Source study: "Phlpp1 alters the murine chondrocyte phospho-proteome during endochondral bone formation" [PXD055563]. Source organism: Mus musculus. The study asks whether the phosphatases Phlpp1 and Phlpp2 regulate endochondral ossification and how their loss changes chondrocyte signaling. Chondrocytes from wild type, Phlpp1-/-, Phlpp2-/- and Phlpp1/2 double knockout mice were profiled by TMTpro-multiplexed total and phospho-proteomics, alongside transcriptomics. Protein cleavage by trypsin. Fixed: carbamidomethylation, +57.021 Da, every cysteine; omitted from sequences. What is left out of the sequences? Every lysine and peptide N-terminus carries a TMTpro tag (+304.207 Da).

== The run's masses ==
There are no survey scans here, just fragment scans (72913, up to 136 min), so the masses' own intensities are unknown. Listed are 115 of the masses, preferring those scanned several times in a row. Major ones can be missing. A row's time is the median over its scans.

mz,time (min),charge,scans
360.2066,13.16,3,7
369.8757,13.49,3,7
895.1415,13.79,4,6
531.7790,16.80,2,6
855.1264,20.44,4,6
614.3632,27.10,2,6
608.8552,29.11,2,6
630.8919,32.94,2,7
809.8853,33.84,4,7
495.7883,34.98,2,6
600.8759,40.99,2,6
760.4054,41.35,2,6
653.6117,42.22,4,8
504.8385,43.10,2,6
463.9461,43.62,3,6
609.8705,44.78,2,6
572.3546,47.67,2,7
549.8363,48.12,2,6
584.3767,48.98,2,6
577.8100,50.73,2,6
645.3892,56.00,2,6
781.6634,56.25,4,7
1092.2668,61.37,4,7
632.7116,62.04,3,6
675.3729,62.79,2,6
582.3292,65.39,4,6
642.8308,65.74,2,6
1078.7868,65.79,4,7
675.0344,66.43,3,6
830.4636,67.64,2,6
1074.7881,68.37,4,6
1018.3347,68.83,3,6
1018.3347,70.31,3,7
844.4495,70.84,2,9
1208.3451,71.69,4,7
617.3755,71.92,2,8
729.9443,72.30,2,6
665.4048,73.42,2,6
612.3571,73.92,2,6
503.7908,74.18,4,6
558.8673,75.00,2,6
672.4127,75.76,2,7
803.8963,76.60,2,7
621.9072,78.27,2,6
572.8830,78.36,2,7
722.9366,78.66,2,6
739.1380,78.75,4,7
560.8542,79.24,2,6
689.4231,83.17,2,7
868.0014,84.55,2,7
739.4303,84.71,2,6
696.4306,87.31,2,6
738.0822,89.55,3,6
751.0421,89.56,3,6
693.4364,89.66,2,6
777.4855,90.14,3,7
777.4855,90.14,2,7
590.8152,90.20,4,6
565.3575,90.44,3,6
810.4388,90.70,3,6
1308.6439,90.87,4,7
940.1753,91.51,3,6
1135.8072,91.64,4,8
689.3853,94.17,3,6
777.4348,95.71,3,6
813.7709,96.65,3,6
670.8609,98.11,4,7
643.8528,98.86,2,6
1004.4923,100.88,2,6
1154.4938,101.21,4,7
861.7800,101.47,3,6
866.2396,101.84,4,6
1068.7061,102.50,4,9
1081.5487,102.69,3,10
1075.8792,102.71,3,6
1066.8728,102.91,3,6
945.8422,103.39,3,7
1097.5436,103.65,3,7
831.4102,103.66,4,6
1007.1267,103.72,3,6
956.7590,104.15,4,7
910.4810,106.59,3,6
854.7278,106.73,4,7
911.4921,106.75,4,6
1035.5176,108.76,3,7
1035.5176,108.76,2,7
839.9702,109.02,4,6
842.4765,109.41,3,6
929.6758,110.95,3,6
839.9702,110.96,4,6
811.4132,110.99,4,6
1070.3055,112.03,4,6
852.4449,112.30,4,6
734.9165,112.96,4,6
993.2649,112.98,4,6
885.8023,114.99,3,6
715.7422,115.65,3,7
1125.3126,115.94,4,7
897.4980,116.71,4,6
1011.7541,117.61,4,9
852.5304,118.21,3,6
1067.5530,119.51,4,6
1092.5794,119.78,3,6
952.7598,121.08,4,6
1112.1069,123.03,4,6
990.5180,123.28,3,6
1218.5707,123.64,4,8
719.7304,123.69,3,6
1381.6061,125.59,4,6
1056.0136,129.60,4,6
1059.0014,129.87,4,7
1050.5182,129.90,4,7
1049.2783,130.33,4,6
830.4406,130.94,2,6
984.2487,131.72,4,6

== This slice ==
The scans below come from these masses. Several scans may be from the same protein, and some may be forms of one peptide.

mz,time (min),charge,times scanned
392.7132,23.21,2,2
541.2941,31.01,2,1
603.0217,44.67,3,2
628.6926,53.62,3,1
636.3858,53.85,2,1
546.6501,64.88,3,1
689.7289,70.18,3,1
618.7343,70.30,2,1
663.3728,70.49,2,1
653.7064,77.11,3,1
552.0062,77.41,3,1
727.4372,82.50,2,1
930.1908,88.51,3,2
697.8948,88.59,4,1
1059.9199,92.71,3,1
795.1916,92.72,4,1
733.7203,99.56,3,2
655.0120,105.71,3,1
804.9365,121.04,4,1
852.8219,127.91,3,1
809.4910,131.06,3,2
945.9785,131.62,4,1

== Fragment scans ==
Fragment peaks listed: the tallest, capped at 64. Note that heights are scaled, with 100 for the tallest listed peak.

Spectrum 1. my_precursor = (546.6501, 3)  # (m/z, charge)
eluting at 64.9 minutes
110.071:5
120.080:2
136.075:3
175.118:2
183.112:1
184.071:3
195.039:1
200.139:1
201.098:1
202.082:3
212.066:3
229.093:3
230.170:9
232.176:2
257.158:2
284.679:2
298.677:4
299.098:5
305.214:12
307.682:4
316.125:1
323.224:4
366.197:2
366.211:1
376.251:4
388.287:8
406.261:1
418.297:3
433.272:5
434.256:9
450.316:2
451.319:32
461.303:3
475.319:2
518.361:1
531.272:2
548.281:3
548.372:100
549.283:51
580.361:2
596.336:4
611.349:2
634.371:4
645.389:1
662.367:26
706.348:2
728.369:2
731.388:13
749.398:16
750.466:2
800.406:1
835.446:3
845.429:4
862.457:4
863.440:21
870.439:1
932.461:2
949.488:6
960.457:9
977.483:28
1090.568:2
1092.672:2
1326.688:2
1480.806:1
What each peak is:
- 184.071: internal SN-H2O
- 201.098: internal NN-CO
- 202.082: internal SN
- 229.093: internal NN
- 305.214: whole tag
- 316.125: internal SNN
- 406.261: a1
- 434.256: b1
- 451.319: y1
- 531.272: b2-H2O
- 548.372: y2
- 549.283: b2
- 634.371: a3
- 662.367: b3
- 731.388: b4-H2O
- 749.398: b4
- 835.446: a5
- 845.429: b5-H2O
- 863.440: b5
- 949.488: a6
- 960.457: b6-NH3
- 977.483: b6
- 1090.568: b7
Likeliest peptide: EDISNNIPK, 99%

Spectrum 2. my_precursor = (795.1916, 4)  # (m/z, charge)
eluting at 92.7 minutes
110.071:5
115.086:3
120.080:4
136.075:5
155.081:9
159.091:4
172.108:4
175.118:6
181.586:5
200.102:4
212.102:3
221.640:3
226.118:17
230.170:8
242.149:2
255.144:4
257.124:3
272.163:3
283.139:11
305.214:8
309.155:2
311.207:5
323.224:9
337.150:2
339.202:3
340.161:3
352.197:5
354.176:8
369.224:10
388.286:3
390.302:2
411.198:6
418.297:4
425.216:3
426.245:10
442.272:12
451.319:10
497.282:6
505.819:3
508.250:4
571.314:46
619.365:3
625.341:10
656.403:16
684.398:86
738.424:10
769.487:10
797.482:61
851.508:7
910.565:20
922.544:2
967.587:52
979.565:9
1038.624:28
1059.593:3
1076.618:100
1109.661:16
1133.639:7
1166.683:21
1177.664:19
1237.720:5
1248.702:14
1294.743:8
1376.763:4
What each peak is:
- 110.071: immonium H
- 155.081: internal GP
- 172.108: internal QA-CO
- 175.118: y1
- 200.102: internal QA
- 212.102: internal GPG
- 221.640: b1 2+
- 226.118: internal PQ
- 242.149: internal LQ
- 255.144: y2-NH3
- 257.124: internal QQ
- 283.139: internal GPQ
- 305.214: whole tag
- 339.202: internal PGAL
- 352.197: y3-NH3
- 354.176: internal PQQ
- 369.224: y3
- 411.198: internal GPQQ
- 425.216: internal PQQA
- 426.245: y4
- 442.272: b1
- 497.282: y5
- 508.250: internal PGAGPQ
- 571.314: b2
- 619.365: b10 2+
- 625.341: y6
- 656.403: a3
- 684.398: b3
- 738.424: y7
- 769.487: a4
- 797.482: b4
- 851.508: y8
- 910.565: b5
- 922.544: y9
- 967.587: b6
- 979.565: y10
- 1038.624: b7
- 1059.593: y11-NH3
- 1076.618: y11
- 1109.661: b8
- 1166.683: b9
- 1177.664: y12
- 1237.720: b10
- 1248.702: y13
- 1294.743: b11
- 1376.763: y14
Likeliest peptide: HELLLGAAGAGPGAGPQQATPGALLQAGPPR, 99%

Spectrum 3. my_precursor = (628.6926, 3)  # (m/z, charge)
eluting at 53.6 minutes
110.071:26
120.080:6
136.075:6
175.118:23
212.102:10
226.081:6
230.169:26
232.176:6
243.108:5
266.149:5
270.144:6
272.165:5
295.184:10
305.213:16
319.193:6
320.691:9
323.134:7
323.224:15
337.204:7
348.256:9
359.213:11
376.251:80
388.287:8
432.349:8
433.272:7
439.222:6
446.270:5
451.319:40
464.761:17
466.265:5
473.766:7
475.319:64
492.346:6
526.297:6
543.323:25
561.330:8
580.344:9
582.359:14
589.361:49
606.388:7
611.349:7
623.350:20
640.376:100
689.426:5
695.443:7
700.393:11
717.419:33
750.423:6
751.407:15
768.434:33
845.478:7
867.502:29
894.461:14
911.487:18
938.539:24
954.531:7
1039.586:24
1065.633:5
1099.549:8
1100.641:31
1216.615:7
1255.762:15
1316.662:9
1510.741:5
What each peak is:
- 175.118: y1
- 243.108: internal NQ
- 266.149: internal PPA
- 270.144: internal PAT
- 272.165: y5 2+
- 305.213: whole tag
- 320.691: y6 2+
- 348.256: a1
- 376.251: b1
- 446.270: y4
- 466.265: internal PPATV
- 475.319: b2
- 526.297: y5-NH3
- 543.323: y5
- 589.361: b3
- 623.350: y6-NH3
- 640.376: y6
- 689.426: a4
- 700.393: b4-NH3
- 717.419: b4
- 750.423: y7-H2O
- 751.407: y7-NH3
- 768.434: y7
- 845.478: b5
- 867.502: y8
- 938.539: y9
- 1039.586: y10
Likeliest peptide: AVNQQTAVQPPATVR, 99%

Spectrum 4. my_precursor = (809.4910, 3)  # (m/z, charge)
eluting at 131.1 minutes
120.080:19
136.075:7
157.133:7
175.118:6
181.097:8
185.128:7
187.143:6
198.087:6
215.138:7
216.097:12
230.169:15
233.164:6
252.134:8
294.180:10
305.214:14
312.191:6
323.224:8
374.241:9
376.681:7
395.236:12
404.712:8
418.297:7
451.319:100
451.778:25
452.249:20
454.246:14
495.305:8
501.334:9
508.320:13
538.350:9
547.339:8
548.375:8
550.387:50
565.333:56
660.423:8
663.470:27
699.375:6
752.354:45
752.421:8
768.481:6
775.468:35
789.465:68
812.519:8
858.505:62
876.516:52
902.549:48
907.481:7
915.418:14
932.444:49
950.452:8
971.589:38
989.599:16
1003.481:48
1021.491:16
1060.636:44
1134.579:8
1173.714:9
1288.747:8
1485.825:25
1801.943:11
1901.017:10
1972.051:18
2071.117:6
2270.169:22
What each peak is:
- 120.080: immonium F
- 157.133: internal LA-CO
- 185.128: internal LA
- 187.143: internal IT-CO
- 198.087: internal NT-H2O
- 215.138: internal IT
- 216.097: internal NT
- 294.180: internal PIT-H2O
- 305.214: whole tag
- 312.191: internal PIT
- 374.241: internal LFL
- 451.319: y1
- 452.249: b1
- 501.334: b2-CH4SO
- 550.387: y2
- 565.333: b2
- 663.470: y3
- 775.468: b4
- 812.519: b5-CH4SO
- 858.505: b5-H2O
- 876.516: b5
- 971.589: b6-H2O
- 989.599: b6
- 1060.636: b7
- 1173.714: b8
- 1288.747: b9
- 1485.825: b11-H2O
Likeliest peptide: M(+15.99)IPITLALDNTLFLVK, 99%

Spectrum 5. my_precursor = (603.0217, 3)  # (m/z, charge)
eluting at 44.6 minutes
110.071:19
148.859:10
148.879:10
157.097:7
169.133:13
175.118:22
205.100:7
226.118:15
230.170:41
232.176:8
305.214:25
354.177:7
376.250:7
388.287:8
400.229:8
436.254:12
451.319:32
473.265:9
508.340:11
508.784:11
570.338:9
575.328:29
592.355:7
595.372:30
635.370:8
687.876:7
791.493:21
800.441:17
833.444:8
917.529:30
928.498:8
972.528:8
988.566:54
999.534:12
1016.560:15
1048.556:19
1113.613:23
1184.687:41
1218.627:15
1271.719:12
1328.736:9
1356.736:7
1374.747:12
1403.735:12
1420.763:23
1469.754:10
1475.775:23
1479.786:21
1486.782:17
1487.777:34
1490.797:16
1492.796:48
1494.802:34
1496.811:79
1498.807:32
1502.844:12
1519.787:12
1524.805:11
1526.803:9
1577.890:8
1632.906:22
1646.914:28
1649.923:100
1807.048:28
What each peak is:
- 305.214: whole tag
- 400.229: b4-H2O 2+
- 436.254: b1
- 451.319: y1
- 473.265: b5 2+
- 508.340: y2
- 508.784: b6 2+
- 575.328: b2-NH3
- 592.355: b2
- 595.372: y3
- 791.493: y5
- 800.441: b4-NH3
- 928.498: b5-NH3
- 988.566: a6
- 999.534: b6-NH3
- 1016.560: b6
- 1113.613: b7
- 1328.736: a10
- 1356.736: b10
- 1807.048: precursor
Likeliest peptide: MRPQQAPVSGK, 99%

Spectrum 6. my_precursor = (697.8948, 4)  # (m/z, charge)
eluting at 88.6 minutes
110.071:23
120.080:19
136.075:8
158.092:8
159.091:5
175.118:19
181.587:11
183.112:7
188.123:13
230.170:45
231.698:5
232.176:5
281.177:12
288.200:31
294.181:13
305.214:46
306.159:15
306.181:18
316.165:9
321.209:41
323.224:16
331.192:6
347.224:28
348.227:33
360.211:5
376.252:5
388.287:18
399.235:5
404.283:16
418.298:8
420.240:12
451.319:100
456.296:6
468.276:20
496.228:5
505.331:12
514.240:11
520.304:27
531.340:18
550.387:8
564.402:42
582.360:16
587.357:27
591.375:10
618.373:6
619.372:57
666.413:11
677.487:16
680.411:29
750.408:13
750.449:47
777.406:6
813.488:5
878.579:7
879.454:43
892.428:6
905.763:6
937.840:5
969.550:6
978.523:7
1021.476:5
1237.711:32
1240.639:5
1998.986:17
What each peak is:
- 305.214: whole tag
- 451.319: y1
- 520.304: b2
- 564.402: y2
- 591.375: a3
- 619.372: b3
- 677.487: y3
- 750.408: b4
- 879.454: b5
- 978.523: b6
- 1998.986: b13
Likeliest peptide: SQVMEVGGDKDDEIILK, 99%

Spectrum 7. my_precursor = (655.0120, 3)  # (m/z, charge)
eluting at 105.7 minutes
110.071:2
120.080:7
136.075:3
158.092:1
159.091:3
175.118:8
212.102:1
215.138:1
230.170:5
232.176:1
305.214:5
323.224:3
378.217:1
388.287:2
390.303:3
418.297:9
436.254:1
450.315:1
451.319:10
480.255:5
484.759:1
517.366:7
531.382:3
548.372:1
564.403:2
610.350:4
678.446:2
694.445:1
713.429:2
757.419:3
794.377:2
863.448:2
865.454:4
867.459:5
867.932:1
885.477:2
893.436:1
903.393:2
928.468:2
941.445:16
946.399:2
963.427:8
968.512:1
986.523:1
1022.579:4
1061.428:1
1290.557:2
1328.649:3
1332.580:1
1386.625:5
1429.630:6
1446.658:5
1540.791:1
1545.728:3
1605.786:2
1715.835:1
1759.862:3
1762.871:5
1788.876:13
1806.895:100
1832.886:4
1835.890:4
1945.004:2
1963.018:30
What each peak is:
- 120.080: immonium F
- 158.092: y1-NH3
- 175.118: y1
- 305.214: whole tag
- 390.303: a1
- 418.297: b1
- 480.255: y4
- 517.366: b2
- 794.377: y7
- 941.445: y8
- 1022.579: b7
- 1061.428: y9-NH3
- 1332.580: y12-NH3
- 1429.630: y13-NH3
- 1446.658: y13
- 1540.791: b12
- 1545.728: y14
- 1963.018: precursor
Likeliest peptide: LVPTGLDFGQEGFTR + a sodium ion in place of a proton (+21.982 Da) (site open), 90%

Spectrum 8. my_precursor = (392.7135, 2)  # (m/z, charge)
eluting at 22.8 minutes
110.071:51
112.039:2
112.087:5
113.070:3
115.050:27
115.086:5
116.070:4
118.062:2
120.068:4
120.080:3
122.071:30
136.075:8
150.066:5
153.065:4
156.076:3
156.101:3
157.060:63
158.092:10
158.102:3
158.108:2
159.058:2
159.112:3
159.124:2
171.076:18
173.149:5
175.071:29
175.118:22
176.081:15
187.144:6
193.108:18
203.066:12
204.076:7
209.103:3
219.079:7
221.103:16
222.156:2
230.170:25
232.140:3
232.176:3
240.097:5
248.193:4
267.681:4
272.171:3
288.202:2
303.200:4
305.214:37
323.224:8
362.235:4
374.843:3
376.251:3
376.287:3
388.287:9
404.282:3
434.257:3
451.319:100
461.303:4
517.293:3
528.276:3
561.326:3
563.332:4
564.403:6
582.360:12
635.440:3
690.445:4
What each peak is: no ion series assigned
Likeliest peptide: no peptide assigned

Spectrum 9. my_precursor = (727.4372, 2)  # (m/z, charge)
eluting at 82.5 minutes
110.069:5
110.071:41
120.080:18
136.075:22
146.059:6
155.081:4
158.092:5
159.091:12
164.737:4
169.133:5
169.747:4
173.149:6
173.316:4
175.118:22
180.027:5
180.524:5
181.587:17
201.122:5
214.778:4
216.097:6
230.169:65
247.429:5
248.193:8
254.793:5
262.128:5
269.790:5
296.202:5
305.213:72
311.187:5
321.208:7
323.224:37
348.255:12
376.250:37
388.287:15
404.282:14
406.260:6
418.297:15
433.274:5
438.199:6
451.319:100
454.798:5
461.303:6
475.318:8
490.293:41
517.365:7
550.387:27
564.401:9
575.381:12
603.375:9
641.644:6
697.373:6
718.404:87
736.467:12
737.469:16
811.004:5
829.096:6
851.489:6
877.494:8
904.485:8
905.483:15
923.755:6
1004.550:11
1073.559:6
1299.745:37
What each peak is:
- 159.091: immonium W
- 305.213: whole tag
- 348.255: a1
- 376.250: b1
- 451.319: y1
- 490.293: b2
- 550.387: y2
- 575.381: a3
- 603.375: b3
- 718.404: b4
- 736.467: y3
- 851.489: y4
- 904.485: b5
Likeliest peptide: ANIDWVK, 99%

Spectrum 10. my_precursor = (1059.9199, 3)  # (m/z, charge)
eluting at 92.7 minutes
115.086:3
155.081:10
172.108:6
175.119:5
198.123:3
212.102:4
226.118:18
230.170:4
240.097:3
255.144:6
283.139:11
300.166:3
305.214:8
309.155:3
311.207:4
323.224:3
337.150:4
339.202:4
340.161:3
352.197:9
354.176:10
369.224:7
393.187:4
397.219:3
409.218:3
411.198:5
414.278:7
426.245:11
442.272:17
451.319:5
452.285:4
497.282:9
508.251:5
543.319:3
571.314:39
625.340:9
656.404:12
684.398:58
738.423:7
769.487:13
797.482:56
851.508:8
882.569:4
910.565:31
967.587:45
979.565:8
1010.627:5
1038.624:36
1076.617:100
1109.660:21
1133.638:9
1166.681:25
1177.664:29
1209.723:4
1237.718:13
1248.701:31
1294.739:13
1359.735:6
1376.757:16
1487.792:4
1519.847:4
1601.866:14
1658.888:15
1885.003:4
The same neutral mass as scan 2, at another charge and at about the same time. The peaks in common include scan 2's y6, y7, y8, y10, y11, y12, y13 and y14.
What each peak is:
- 155.081: internal GP
- 175.119: y1
- 198.123: internal PQ-CO
- 212.102: internal GPG
- 226.118: internal PQ
- 255.144: y2-NH3
- 283.139: internal GPQ
- 305.214: whole tag
- 339.202: internal PGAL
- 352.197: y3-NH3
- 354.176: internal PQQ
- 369.224: y3
- 409.218: y4-NH3
- 411.198: internal GPQQ
- 414.278: a1
- 426.245: y4
- 442.272: b1
- 452.285: internal PGALL
- 497.282: y5
- 508.251: internal PGAGPQ
- 543.319: a2
- 571.314: b2
- 625.340: y6
- 656.404: a3
- 684.398: b3
- 738.423: y7
- 769.487: a4
- 797.482: b4
- 851.508: y8
- 882.569: a5
- 910.565: b5
- 967.587: b6
- 979.565: y10
- 1010.627: a7
- 1038.624: b7
- 1076.617: y11
- 1109.660: b8
- 1166.681: b9
- 1177.664: y12
- 1209.723: a10
- 1237.718: b10
- 1248.701: y13
- 1294.739: b11
- 1359.735: y14-NH3
- 1376.757: y14
- 1487.792: y15-NH3
- 1519.847: b14
- 1601.866: y16
- 1658.888: y17
Likeliest peptide: HELLLGAAGAGPGAGPQQATPGALLQAGPPR, 99%

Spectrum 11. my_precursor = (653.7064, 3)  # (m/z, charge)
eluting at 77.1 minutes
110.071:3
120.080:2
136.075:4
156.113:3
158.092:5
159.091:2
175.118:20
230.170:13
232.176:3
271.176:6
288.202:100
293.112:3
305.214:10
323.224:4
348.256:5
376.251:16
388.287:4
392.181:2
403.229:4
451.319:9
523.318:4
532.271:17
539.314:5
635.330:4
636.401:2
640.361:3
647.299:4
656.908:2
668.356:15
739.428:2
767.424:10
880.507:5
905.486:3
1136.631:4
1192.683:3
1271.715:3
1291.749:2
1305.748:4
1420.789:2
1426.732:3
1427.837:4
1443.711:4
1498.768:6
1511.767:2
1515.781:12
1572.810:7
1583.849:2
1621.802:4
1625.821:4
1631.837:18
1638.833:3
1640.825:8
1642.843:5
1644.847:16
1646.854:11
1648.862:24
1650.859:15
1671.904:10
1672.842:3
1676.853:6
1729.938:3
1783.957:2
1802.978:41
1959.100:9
What each peak is:
- 136.075: immonium Y
- 158.092: y1-NH3
- 175.118: y1
- 271.176: y2-NH3
- 288.202: y2
- 293.112: internal YE
- 305.214: whole tag
- 348.256: a1
- 376.251: b1
- 392.181: internal YEV
- 403.229: y3
- 532.271: y4
- 539.314: b2
- 640.361: a3
- 647.299: y5
- 656.908: b6 2+
- 668.356: b3
- 739.428: a4
- 767.424: b4
- 880.507: b5
- 1192.683: y7
- 1291.749: y8
- 1420.789: y9
- 1427.837: b7
- 1583.849: y10
- 1671.904: b9
- 1959.100: precursor
Likeliest peptide: AYEVLKDEDLR, 99%

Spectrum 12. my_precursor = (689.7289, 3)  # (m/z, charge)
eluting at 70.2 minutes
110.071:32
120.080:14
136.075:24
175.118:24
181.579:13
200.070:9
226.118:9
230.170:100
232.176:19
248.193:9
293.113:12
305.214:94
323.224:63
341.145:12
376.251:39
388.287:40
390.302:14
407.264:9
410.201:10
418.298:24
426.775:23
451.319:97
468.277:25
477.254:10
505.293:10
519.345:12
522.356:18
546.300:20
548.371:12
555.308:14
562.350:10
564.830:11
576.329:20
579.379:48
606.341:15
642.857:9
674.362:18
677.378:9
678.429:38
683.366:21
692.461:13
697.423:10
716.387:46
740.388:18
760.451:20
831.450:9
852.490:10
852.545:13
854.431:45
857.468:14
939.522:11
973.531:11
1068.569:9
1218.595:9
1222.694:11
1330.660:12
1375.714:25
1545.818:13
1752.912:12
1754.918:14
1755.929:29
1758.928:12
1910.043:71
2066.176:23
What each peak is:
- 120.080: immonium F
- 305.214: whole tag
- 426.775: b2 2+
- 451.319: y1
- 522.356: y2
- 562.350: y3-NH3
- 564.830: b4 2+
- 579.379: y3
- 692.461: y4
- 852.490: y5
- 852.545: b2
- 939.522: y6
- 1068.569: y7
- 1330.660: y9
- 1375.714: b6
- 1545.818: b8
Likeliest peptide: KDFESCLGAK, 99%

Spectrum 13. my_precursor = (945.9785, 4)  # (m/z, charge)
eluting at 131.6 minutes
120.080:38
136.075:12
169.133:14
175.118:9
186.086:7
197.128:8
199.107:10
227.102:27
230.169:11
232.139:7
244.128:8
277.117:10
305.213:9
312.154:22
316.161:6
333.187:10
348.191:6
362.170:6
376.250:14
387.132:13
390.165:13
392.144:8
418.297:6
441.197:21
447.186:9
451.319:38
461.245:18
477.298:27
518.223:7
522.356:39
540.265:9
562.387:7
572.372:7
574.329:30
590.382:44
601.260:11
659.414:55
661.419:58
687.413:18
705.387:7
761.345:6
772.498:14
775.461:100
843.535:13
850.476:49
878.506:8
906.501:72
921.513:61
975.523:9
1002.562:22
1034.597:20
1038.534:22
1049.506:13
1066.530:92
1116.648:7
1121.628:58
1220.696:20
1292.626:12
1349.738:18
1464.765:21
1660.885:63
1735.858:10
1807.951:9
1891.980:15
What each peak is:
- 120.080: immonium F
- 136.075: immonium Y
- 169.133: internal PV-CO
- 175.118: y1
- 186.086: internal AN
- 197.128: internal PV
- 199.107: internal PE-CO
- 227.102: internal PE
- 232.139: y2
- 244.128: internal ATA
- 305.213: whole tag
- 312.154: internal PVD
- 316.161: y3-NH3
- 333.187: y3
- 348.191: internal IAY
- 376.250: b1
- 387.132: internal CPE
- 390.165: internal PEY
- 441.197: internal PVDE
- 447.186: internal PEYG
- 461.245: y4
- 477.298: b2
- 518.223: internal PEYGA
- 540.265: internal PVDEV
- 562.387: a3
- 572.372: b3-H2O
- 574.329: y5
- 590.382: b3
- 661.419: b4
- 687.413: y6
- 775.461: b5
- 850.476: y7
- 878.506: a6
- 906.501: b6
- 921.513: y8
- 1034.597: y9
- 1038.534: a7
- 1049.506: b7-NH3
- 1066.530: b7
- 1121.628: y10
- 1220.696: y11
- 1292.626: b9
- 1349.738: y12
- 1464.765: y13
- 1660.885: y15
- 1807.951: y16
Likeliest peptide: ATIANMCPEYGATAAFFPVDEVSIAYLLQTGR, 99%

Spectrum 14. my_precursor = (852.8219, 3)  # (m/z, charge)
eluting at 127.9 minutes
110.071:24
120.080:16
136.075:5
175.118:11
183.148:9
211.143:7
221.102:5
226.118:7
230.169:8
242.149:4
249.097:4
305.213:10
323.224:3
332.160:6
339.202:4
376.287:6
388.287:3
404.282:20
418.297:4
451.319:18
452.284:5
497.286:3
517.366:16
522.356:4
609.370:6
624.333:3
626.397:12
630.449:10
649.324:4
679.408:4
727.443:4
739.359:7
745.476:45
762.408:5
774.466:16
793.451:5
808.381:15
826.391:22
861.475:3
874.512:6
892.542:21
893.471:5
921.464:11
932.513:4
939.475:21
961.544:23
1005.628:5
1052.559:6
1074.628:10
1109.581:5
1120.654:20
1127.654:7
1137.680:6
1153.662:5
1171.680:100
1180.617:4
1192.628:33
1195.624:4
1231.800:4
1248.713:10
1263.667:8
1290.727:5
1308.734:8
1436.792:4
What each peak is:
- 110.071: immonium H
- 120.080: immonium F
- 175.118: y1
- 183.148: internal PI-CO
- 211.143: internal PI
- 242.149: internal IQ
- 305.213: whole tag
- 376.287: a1
- 404.282: b1
- 452.284: internal PLIQ
- 517.366: b2
- 609.370: y5-NH3
- 626.397: y5
- 630.449: b3
- 727.443: y6
- 745.476: b4
- 874.512: y7
- 892.542: b5
- 961.544: y8
- 1005.628: b6
- 1074.628: y9
- 1120.654: b7
- 1153.662: y10-H2O
- 1171.680: y10
- 1248.713: b8
- 1290.727: y11-H2O
- 1308.734: y11
- 1436.792: y12
Likeliest peptide: VLLDFLDQHPISFTPLIQR, 99%

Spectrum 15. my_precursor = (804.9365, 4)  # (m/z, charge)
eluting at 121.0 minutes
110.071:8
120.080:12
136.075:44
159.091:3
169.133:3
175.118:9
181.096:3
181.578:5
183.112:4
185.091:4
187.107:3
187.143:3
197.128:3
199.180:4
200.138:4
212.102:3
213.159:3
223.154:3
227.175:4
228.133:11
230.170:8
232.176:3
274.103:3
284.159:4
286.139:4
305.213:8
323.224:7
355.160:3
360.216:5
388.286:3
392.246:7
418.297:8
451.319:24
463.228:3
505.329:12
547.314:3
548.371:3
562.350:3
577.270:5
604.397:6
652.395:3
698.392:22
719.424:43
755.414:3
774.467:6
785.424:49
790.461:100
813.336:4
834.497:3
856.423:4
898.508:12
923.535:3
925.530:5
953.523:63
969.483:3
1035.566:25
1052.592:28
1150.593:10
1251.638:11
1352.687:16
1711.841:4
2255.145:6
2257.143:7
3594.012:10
What each peak is:
- 110.071: immonium H
- 136.075: immonium Y
- 175.118: y1
- 185.091: internal SP
- 187.107: internal SV
- 199.180: internal LL-CO
- 200.138: internal LN-CO
- 213.159: internal IV
- 227.175: internal LL
- 228.133: internal LN
- 286.139: internal VDA
- 305.213: whole tag
- 392.246: b1
- 505.329: b2
- 604.397: b3
- 698.392: y7
- 719.424: b4
- 785.424: y8
- 790.461: b5
- 898.508: y9
- 925.530: a6
- 953.523: b6
- 969.483: y19 2+
- 1035.566: y10
- 1052.592: b7
- 1150.593: y11
- 1251.638: y12
- 1352.687: y13
Likeliest peptide: SIVDAYVLLNLGDSVTTDHISPAGNIAR at M+1, 99%

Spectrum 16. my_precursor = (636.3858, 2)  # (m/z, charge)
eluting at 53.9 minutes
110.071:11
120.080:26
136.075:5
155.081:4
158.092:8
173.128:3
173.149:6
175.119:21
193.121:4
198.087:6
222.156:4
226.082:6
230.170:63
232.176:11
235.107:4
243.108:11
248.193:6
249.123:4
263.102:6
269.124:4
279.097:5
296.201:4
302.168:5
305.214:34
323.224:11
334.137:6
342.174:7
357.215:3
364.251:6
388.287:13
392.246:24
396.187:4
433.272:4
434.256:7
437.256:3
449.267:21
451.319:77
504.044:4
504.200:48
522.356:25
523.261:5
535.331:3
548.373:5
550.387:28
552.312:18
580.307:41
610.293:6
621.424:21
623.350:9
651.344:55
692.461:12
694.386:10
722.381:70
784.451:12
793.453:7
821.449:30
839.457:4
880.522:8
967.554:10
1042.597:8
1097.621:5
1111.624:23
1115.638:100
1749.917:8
What each peak is:
- 305.214: whole tag
- 364.251: a1
- 392.246: b1
- 449.267: b2
- 451.319: y1
- 550.387: y2
- 552.312: a3
- 580.307: b3
- 621.424: y3
- 623.350: a4
- 651.344: b4
- 692.461: y4
- 694.386: a5
- 722.381: b5
- 793.453: a6
- 821.449: b6
- 880.522: y6
Likeliest peptide: SGMAAVK, 99%

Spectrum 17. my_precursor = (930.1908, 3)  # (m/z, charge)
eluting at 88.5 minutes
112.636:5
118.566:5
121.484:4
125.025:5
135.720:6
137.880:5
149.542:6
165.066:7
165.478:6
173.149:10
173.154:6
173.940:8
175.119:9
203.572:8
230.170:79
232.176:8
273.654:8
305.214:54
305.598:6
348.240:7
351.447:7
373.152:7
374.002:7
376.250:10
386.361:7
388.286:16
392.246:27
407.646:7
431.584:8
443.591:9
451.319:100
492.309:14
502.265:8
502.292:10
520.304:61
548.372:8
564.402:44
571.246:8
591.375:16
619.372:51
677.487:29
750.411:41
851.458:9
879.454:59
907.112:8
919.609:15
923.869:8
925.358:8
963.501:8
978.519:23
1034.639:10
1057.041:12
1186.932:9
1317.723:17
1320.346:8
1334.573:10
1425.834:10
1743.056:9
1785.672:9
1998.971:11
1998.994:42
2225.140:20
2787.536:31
The same neutral mass as scan 6, in a different charge state and at about the same time. Recurring here: scan 6's b3, b4, b5, b6, b13, y1, y2 and y3.
What each peak is:
- 305.214: whole tag
- 392.246: b1
- 451.319: y1
- 492.309: a2
- 502.292: b2-H2O
- 520.304: b2
- 564.402: y2
- 591.375: a3
- 619.372: b3
- 677.487: y3
- 750.411: b4
- 851.458: a5
- 879.454: b5
- 919.609: y5
- 978.519: b6
- 1034.639: y6
- 1998.994: b13
- 2225.140: b15
Likeliest peptide: SQVMEVGGDKDDEIILK, 99%

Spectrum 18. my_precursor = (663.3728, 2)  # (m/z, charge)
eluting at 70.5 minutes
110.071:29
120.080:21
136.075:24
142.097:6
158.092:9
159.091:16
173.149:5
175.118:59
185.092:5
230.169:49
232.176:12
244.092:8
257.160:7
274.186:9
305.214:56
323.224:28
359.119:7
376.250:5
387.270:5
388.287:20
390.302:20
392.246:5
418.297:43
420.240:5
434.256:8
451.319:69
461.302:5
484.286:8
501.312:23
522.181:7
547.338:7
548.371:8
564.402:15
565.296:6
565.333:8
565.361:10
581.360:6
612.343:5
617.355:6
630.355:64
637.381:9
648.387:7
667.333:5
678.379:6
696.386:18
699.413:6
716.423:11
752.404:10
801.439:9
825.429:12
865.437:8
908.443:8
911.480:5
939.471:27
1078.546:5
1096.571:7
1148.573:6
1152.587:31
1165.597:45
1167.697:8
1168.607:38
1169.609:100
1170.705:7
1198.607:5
What each peak is:
- 136.075: immonium Y
- 158.092: y1-NH3
- 175.118: y1
- 257.160: y2-NH3
- 274.186: y2
- 305.214: whole tag
- 359.119: internal DEN
- 387.270: y3
- 390.302: a1
- 418.297: b1
- 484.286: y4-NH3
- 501.312: y4
- 522.181: internal YDEN
- 581.360: b2
- 612.343: y5-H2O
- 630.355: y5
- 678.379: b3-H2O
- 696.386: b3
- 825.429: b4
- 908.443: y7
- 911.480: a5
- 939.471: b5
Likeliest peptide: LYDENIVR, 99%

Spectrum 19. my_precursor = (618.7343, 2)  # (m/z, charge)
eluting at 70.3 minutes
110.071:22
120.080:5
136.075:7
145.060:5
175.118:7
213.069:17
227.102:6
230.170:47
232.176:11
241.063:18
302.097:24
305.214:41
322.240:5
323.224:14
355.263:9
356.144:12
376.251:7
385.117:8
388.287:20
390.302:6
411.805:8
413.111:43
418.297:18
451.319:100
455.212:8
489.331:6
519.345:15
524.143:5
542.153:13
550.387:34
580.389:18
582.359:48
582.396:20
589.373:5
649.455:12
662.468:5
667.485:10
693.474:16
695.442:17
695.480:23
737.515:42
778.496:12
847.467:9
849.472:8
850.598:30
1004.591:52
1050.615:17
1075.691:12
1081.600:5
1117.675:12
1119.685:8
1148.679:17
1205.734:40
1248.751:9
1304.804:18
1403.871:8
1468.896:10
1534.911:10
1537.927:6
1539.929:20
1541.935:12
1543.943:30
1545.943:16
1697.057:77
What each peak is: no ion series assigned
Likeliest peptide: no peptide assigned
Seems to contain ions of: KLPEEVVK, 3+, precursor 618.73. Ions: y1 451.319, y2 550.387, y3 649.455, y4 778.496, b2 850.598, y6 1004.591, y7 1117.675, b5 1205.734, b6 1304.804, b7 1403.871

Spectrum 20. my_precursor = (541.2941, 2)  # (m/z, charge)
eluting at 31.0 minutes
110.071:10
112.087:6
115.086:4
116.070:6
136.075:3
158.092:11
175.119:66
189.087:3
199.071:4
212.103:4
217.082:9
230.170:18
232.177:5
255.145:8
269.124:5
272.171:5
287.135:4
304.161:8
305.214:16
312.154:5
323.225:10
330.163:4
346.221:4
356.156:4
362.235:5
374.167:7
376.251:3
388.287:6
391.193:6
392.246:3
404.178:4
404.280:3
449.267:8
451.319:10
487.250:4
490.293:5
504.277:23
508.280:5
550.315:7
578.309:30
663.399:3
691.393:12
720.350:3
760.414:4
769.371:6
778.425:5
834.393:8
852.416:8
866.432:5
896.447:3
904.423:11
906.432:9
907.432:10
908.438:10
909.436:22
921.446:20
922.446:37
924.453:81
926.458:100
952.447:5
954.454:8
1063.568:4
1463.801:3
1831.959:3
What each peak is:
- 112.087: immonium R-NH3
- 158.092: y1-NH3
- 175.119: y1
- 287.135: y2-NH3
- 304.161: y2
- 305.214: whole tag
- 312.154: internal SEL-H2O
- 330.163: internal SEL
- 362.235: b1
- 374.167: y3-NH3
- 391.193: y3
- 449.267: b2
- 487.250: y4-NH3
- 504.277: y4
- 550.315: a3
- 578.309: b3
- 663.399: a4
- 691.393: b4
- 720.350: y6
- 760.414: b5-H2O
- 778.425: b5
Likeliest peptide: GSELSER, 50% / GSEISER, 50%
The sequence fits with Ile and with Leu.

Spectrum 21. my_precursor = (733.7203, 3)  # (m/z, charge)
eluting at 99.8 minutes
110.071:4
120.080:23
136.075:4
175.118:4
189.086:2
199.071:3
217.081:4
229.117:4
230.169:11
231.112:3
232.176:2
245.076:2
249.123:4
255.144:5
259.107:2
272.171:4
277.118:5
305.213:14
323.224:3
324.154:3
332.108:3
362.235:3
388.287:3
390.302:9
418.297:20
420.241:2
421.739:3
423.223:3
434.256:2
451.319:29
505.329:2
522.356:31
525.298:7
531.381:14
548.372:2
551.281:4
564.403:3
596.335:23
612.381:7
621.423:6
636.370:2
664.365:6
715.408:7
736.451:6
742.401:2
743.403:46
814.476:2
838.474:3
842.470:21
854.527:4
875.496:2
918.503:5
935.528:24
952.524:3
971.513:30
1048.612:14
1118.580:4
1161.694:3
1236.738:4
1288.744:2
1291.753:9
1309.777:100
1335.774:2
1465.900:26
What each peak is:
- 120.080: immonium F
- 136.075: immonium Y
- 305.213: whole tag
- 332.108: internal SED
- 362.235: b1
- 451.319: y1
- 505.329: y2-NH3
- 522.356: y2
- 525.298: b2
- 596.335: b3
- 621.423: y3
- 715.408: a4
- 736.451: y4
- 743.403: b4
- 814.476: a5
- 842.470: b5
- 952.524: y6
- 971.513: b6
- 1118.580: b7
Likeliest peptide: GYAFVEFESEDVAK, 99%

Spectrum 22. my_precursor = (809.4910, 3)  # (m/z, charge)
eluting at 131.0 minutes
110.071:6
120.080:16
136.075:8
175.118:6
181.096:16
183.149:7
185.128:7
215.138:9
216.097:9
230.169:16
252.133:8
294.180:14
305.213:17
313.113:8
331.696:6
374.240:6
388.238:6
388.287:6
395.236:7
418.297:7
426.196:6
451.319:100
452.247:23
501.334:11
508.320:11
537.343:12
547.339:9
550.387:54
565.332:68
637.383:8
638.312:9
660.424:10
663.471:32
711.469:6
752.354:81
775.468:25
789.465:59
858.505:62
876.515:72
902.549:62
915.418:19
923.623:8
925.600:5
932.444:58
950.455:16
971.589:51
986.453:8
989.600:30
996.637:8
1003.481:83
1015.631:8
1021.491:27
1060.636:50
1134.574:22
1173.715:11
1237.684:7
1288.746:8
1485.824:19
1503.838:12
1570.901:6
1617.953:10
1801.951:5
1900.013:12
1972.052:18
Same precursor as scan 4 and at about the same time. Recurring here: scan 4's b5, b6, b7, b8, b9, y1, y2 and y3.
What each peak is:
- 120.080: immonium F
- 185.128: internal LA
- 215.138: internal IT
- 216.097: internal NT
- 305.213: whole tag
- 374.240: internal LFL
- 451.319: y1
- 452.247: b1
- 501.334: b2-CH4SO
- 550.387: y2
- 565.332: b2
- 663.471: y3
- 711.469: b4-CH4SO
- 775.468: b4
- 858.505: b5-H2O
- 876.515: b5
- 923.623: y5
- 925.600: b6-CH4SO
- 971.589: b6-H2O
- 989.600: b6
- 996.637: b7-CH4SO
- 1060.636: b7
- 1173.715: b8
- 1288.746: b9
- 1485.824: b11-H2O
- 1503.838: b11
Likeliest peptide: M(+15.99)IPITLALDNTLFLVK, 99%

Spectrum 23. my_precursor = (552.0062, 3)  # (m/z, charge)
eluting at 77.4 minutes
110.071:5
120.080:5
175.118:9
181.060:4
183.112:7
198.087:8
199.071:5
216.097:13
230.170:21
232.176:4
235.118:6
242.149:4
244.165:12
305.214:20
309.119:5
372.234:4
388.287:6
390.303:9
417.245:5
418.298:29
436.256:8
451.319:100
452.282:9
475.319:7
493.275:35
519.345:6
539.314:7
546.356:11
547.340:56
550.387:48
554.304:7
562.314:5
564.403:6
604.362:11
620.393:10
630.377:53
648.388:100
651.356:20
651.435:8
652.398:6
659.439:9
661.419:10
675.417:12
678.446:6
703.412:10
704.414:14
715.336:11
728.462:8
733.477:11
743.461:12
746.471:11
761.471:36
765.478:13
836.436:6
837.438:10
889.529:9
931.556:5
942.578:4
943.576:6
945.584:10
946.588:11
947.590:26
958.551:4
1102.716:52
What each peak is:
- 198.087: internal QS-H2O
- 216.097: internal QS
- 242.149: internal LQ
- 305.214: whole tag
- 390.303: a1
- 418.298: b1
- 451.319: y1
- 519.345: a2
- 547.340: b2
- 550.387: y2
- 620.393: a3
- 630.377: b3-H2O
- 648.388: b3
- 661.419: y3-NH3
- 678.446: y3
- 733.477: a4
- 743.461: b4-H2O
- 761.471: b4
- 765.478: y4
- 889.529: b5
- 958.551: b6-H2O
Likeliest peptide: LETLQSQVK, 99%
Probably mixed in: MGPLINAPHLER, 3+, precursor 551.31. Ions: y1 175.118, y3 417.245, b2 493.275, y4 554.304, y5 651.356, b4 703.412, y7 836.436

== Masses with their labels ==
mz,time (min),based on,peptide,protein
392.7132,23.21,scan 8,unknown,-
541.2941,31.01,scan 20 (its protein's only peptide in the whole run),GSELSER (I or L uncertain),Eif2b2 (or a close relative) (rests on one peptide)
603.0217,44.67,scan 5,MRPQQAPVSGK,Golga7
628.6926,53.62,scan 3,AVNQQTAVQPPATVR,Anpep
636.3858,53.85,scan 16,SGMAAVK,Dnajc10
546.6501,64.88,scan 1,EDISNNIPK,Nifk
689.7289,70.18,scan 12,KDFESCLGAK,Aco1
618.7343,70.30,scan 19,unknown,-
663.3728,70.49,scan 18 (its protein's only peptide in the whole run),LYDENIVR,Cfap300 (rests on one peptide)
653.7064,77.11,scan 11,AYEVLKDEDLR,Dnajc10
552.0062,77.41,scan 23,LETLQSQVK,Dnajc10
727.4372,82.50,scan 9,ANIDWVK,Anpep
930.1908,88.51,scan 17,SQVMEVGGDKDDEIILK,Nifk
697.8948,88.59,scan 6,SQVMEVGGDKDDEIILK,Nifk
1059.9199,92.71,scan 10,HELLLGAAGAGPGAGPQQATPGALLQAGPPR,Snrnp40
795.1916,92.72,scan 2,HELLLGAAGAGPGAGPQQATPGALLQAGPPR,Snrnp40
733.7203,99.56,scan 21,GYAFVEFESEDVAK,Nifk
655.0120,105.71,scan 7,"LVPTGLDFGQEGFTR, carrying a sodium ion in place of a proton (+21.982 Da) at an undetermined site",Nop2
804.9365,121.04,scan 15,SIVDAYVLLNLGDSVTTDHISPAGNIAR at M+1,Aco1
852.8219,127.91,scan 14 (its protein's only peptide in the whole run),VLLDFLDQHPISFTPLIQR,Ipo11 (rests on one peptide)
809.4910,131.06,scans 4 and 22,M(+15.99)IPITLALDNTLFLVK,Anpep
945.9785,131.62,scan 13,ATIANMCPEYGATAAFFPVDEVSIAYLLQTGR,Aco1

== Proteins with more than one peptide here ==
- Scans 1, 6, 17 and 21: 3 peptides of MKI67 FHA domain-interacting nucleolar phosphoprotein (Nifk, Q91VE6). These scans cover residues 89-102, 231-239 and 270-286 of its 317 residues.
- Scans 3, 4, 9 and 22: 3 peptides of Aminopeptidase N (Anpep, P97449). These scans cover residues 523-537, 672-687 and 945-951 of its 966 residues.
- Scans 11, 16 and 23: 3 peptides of DnaJ homolog subfamily C member 10 (Dnajc10, Q9DC23). These scans cover residues 83-93, 209-215 and 779-787 of its 793 residues.
- Scans 12, 13 and 15: 3 peptides of Cytoplasmic aconitate hydratase (Aco1, P28271). These scans cover residues 294-325, 387-396 and 661-688 of its 889 residues.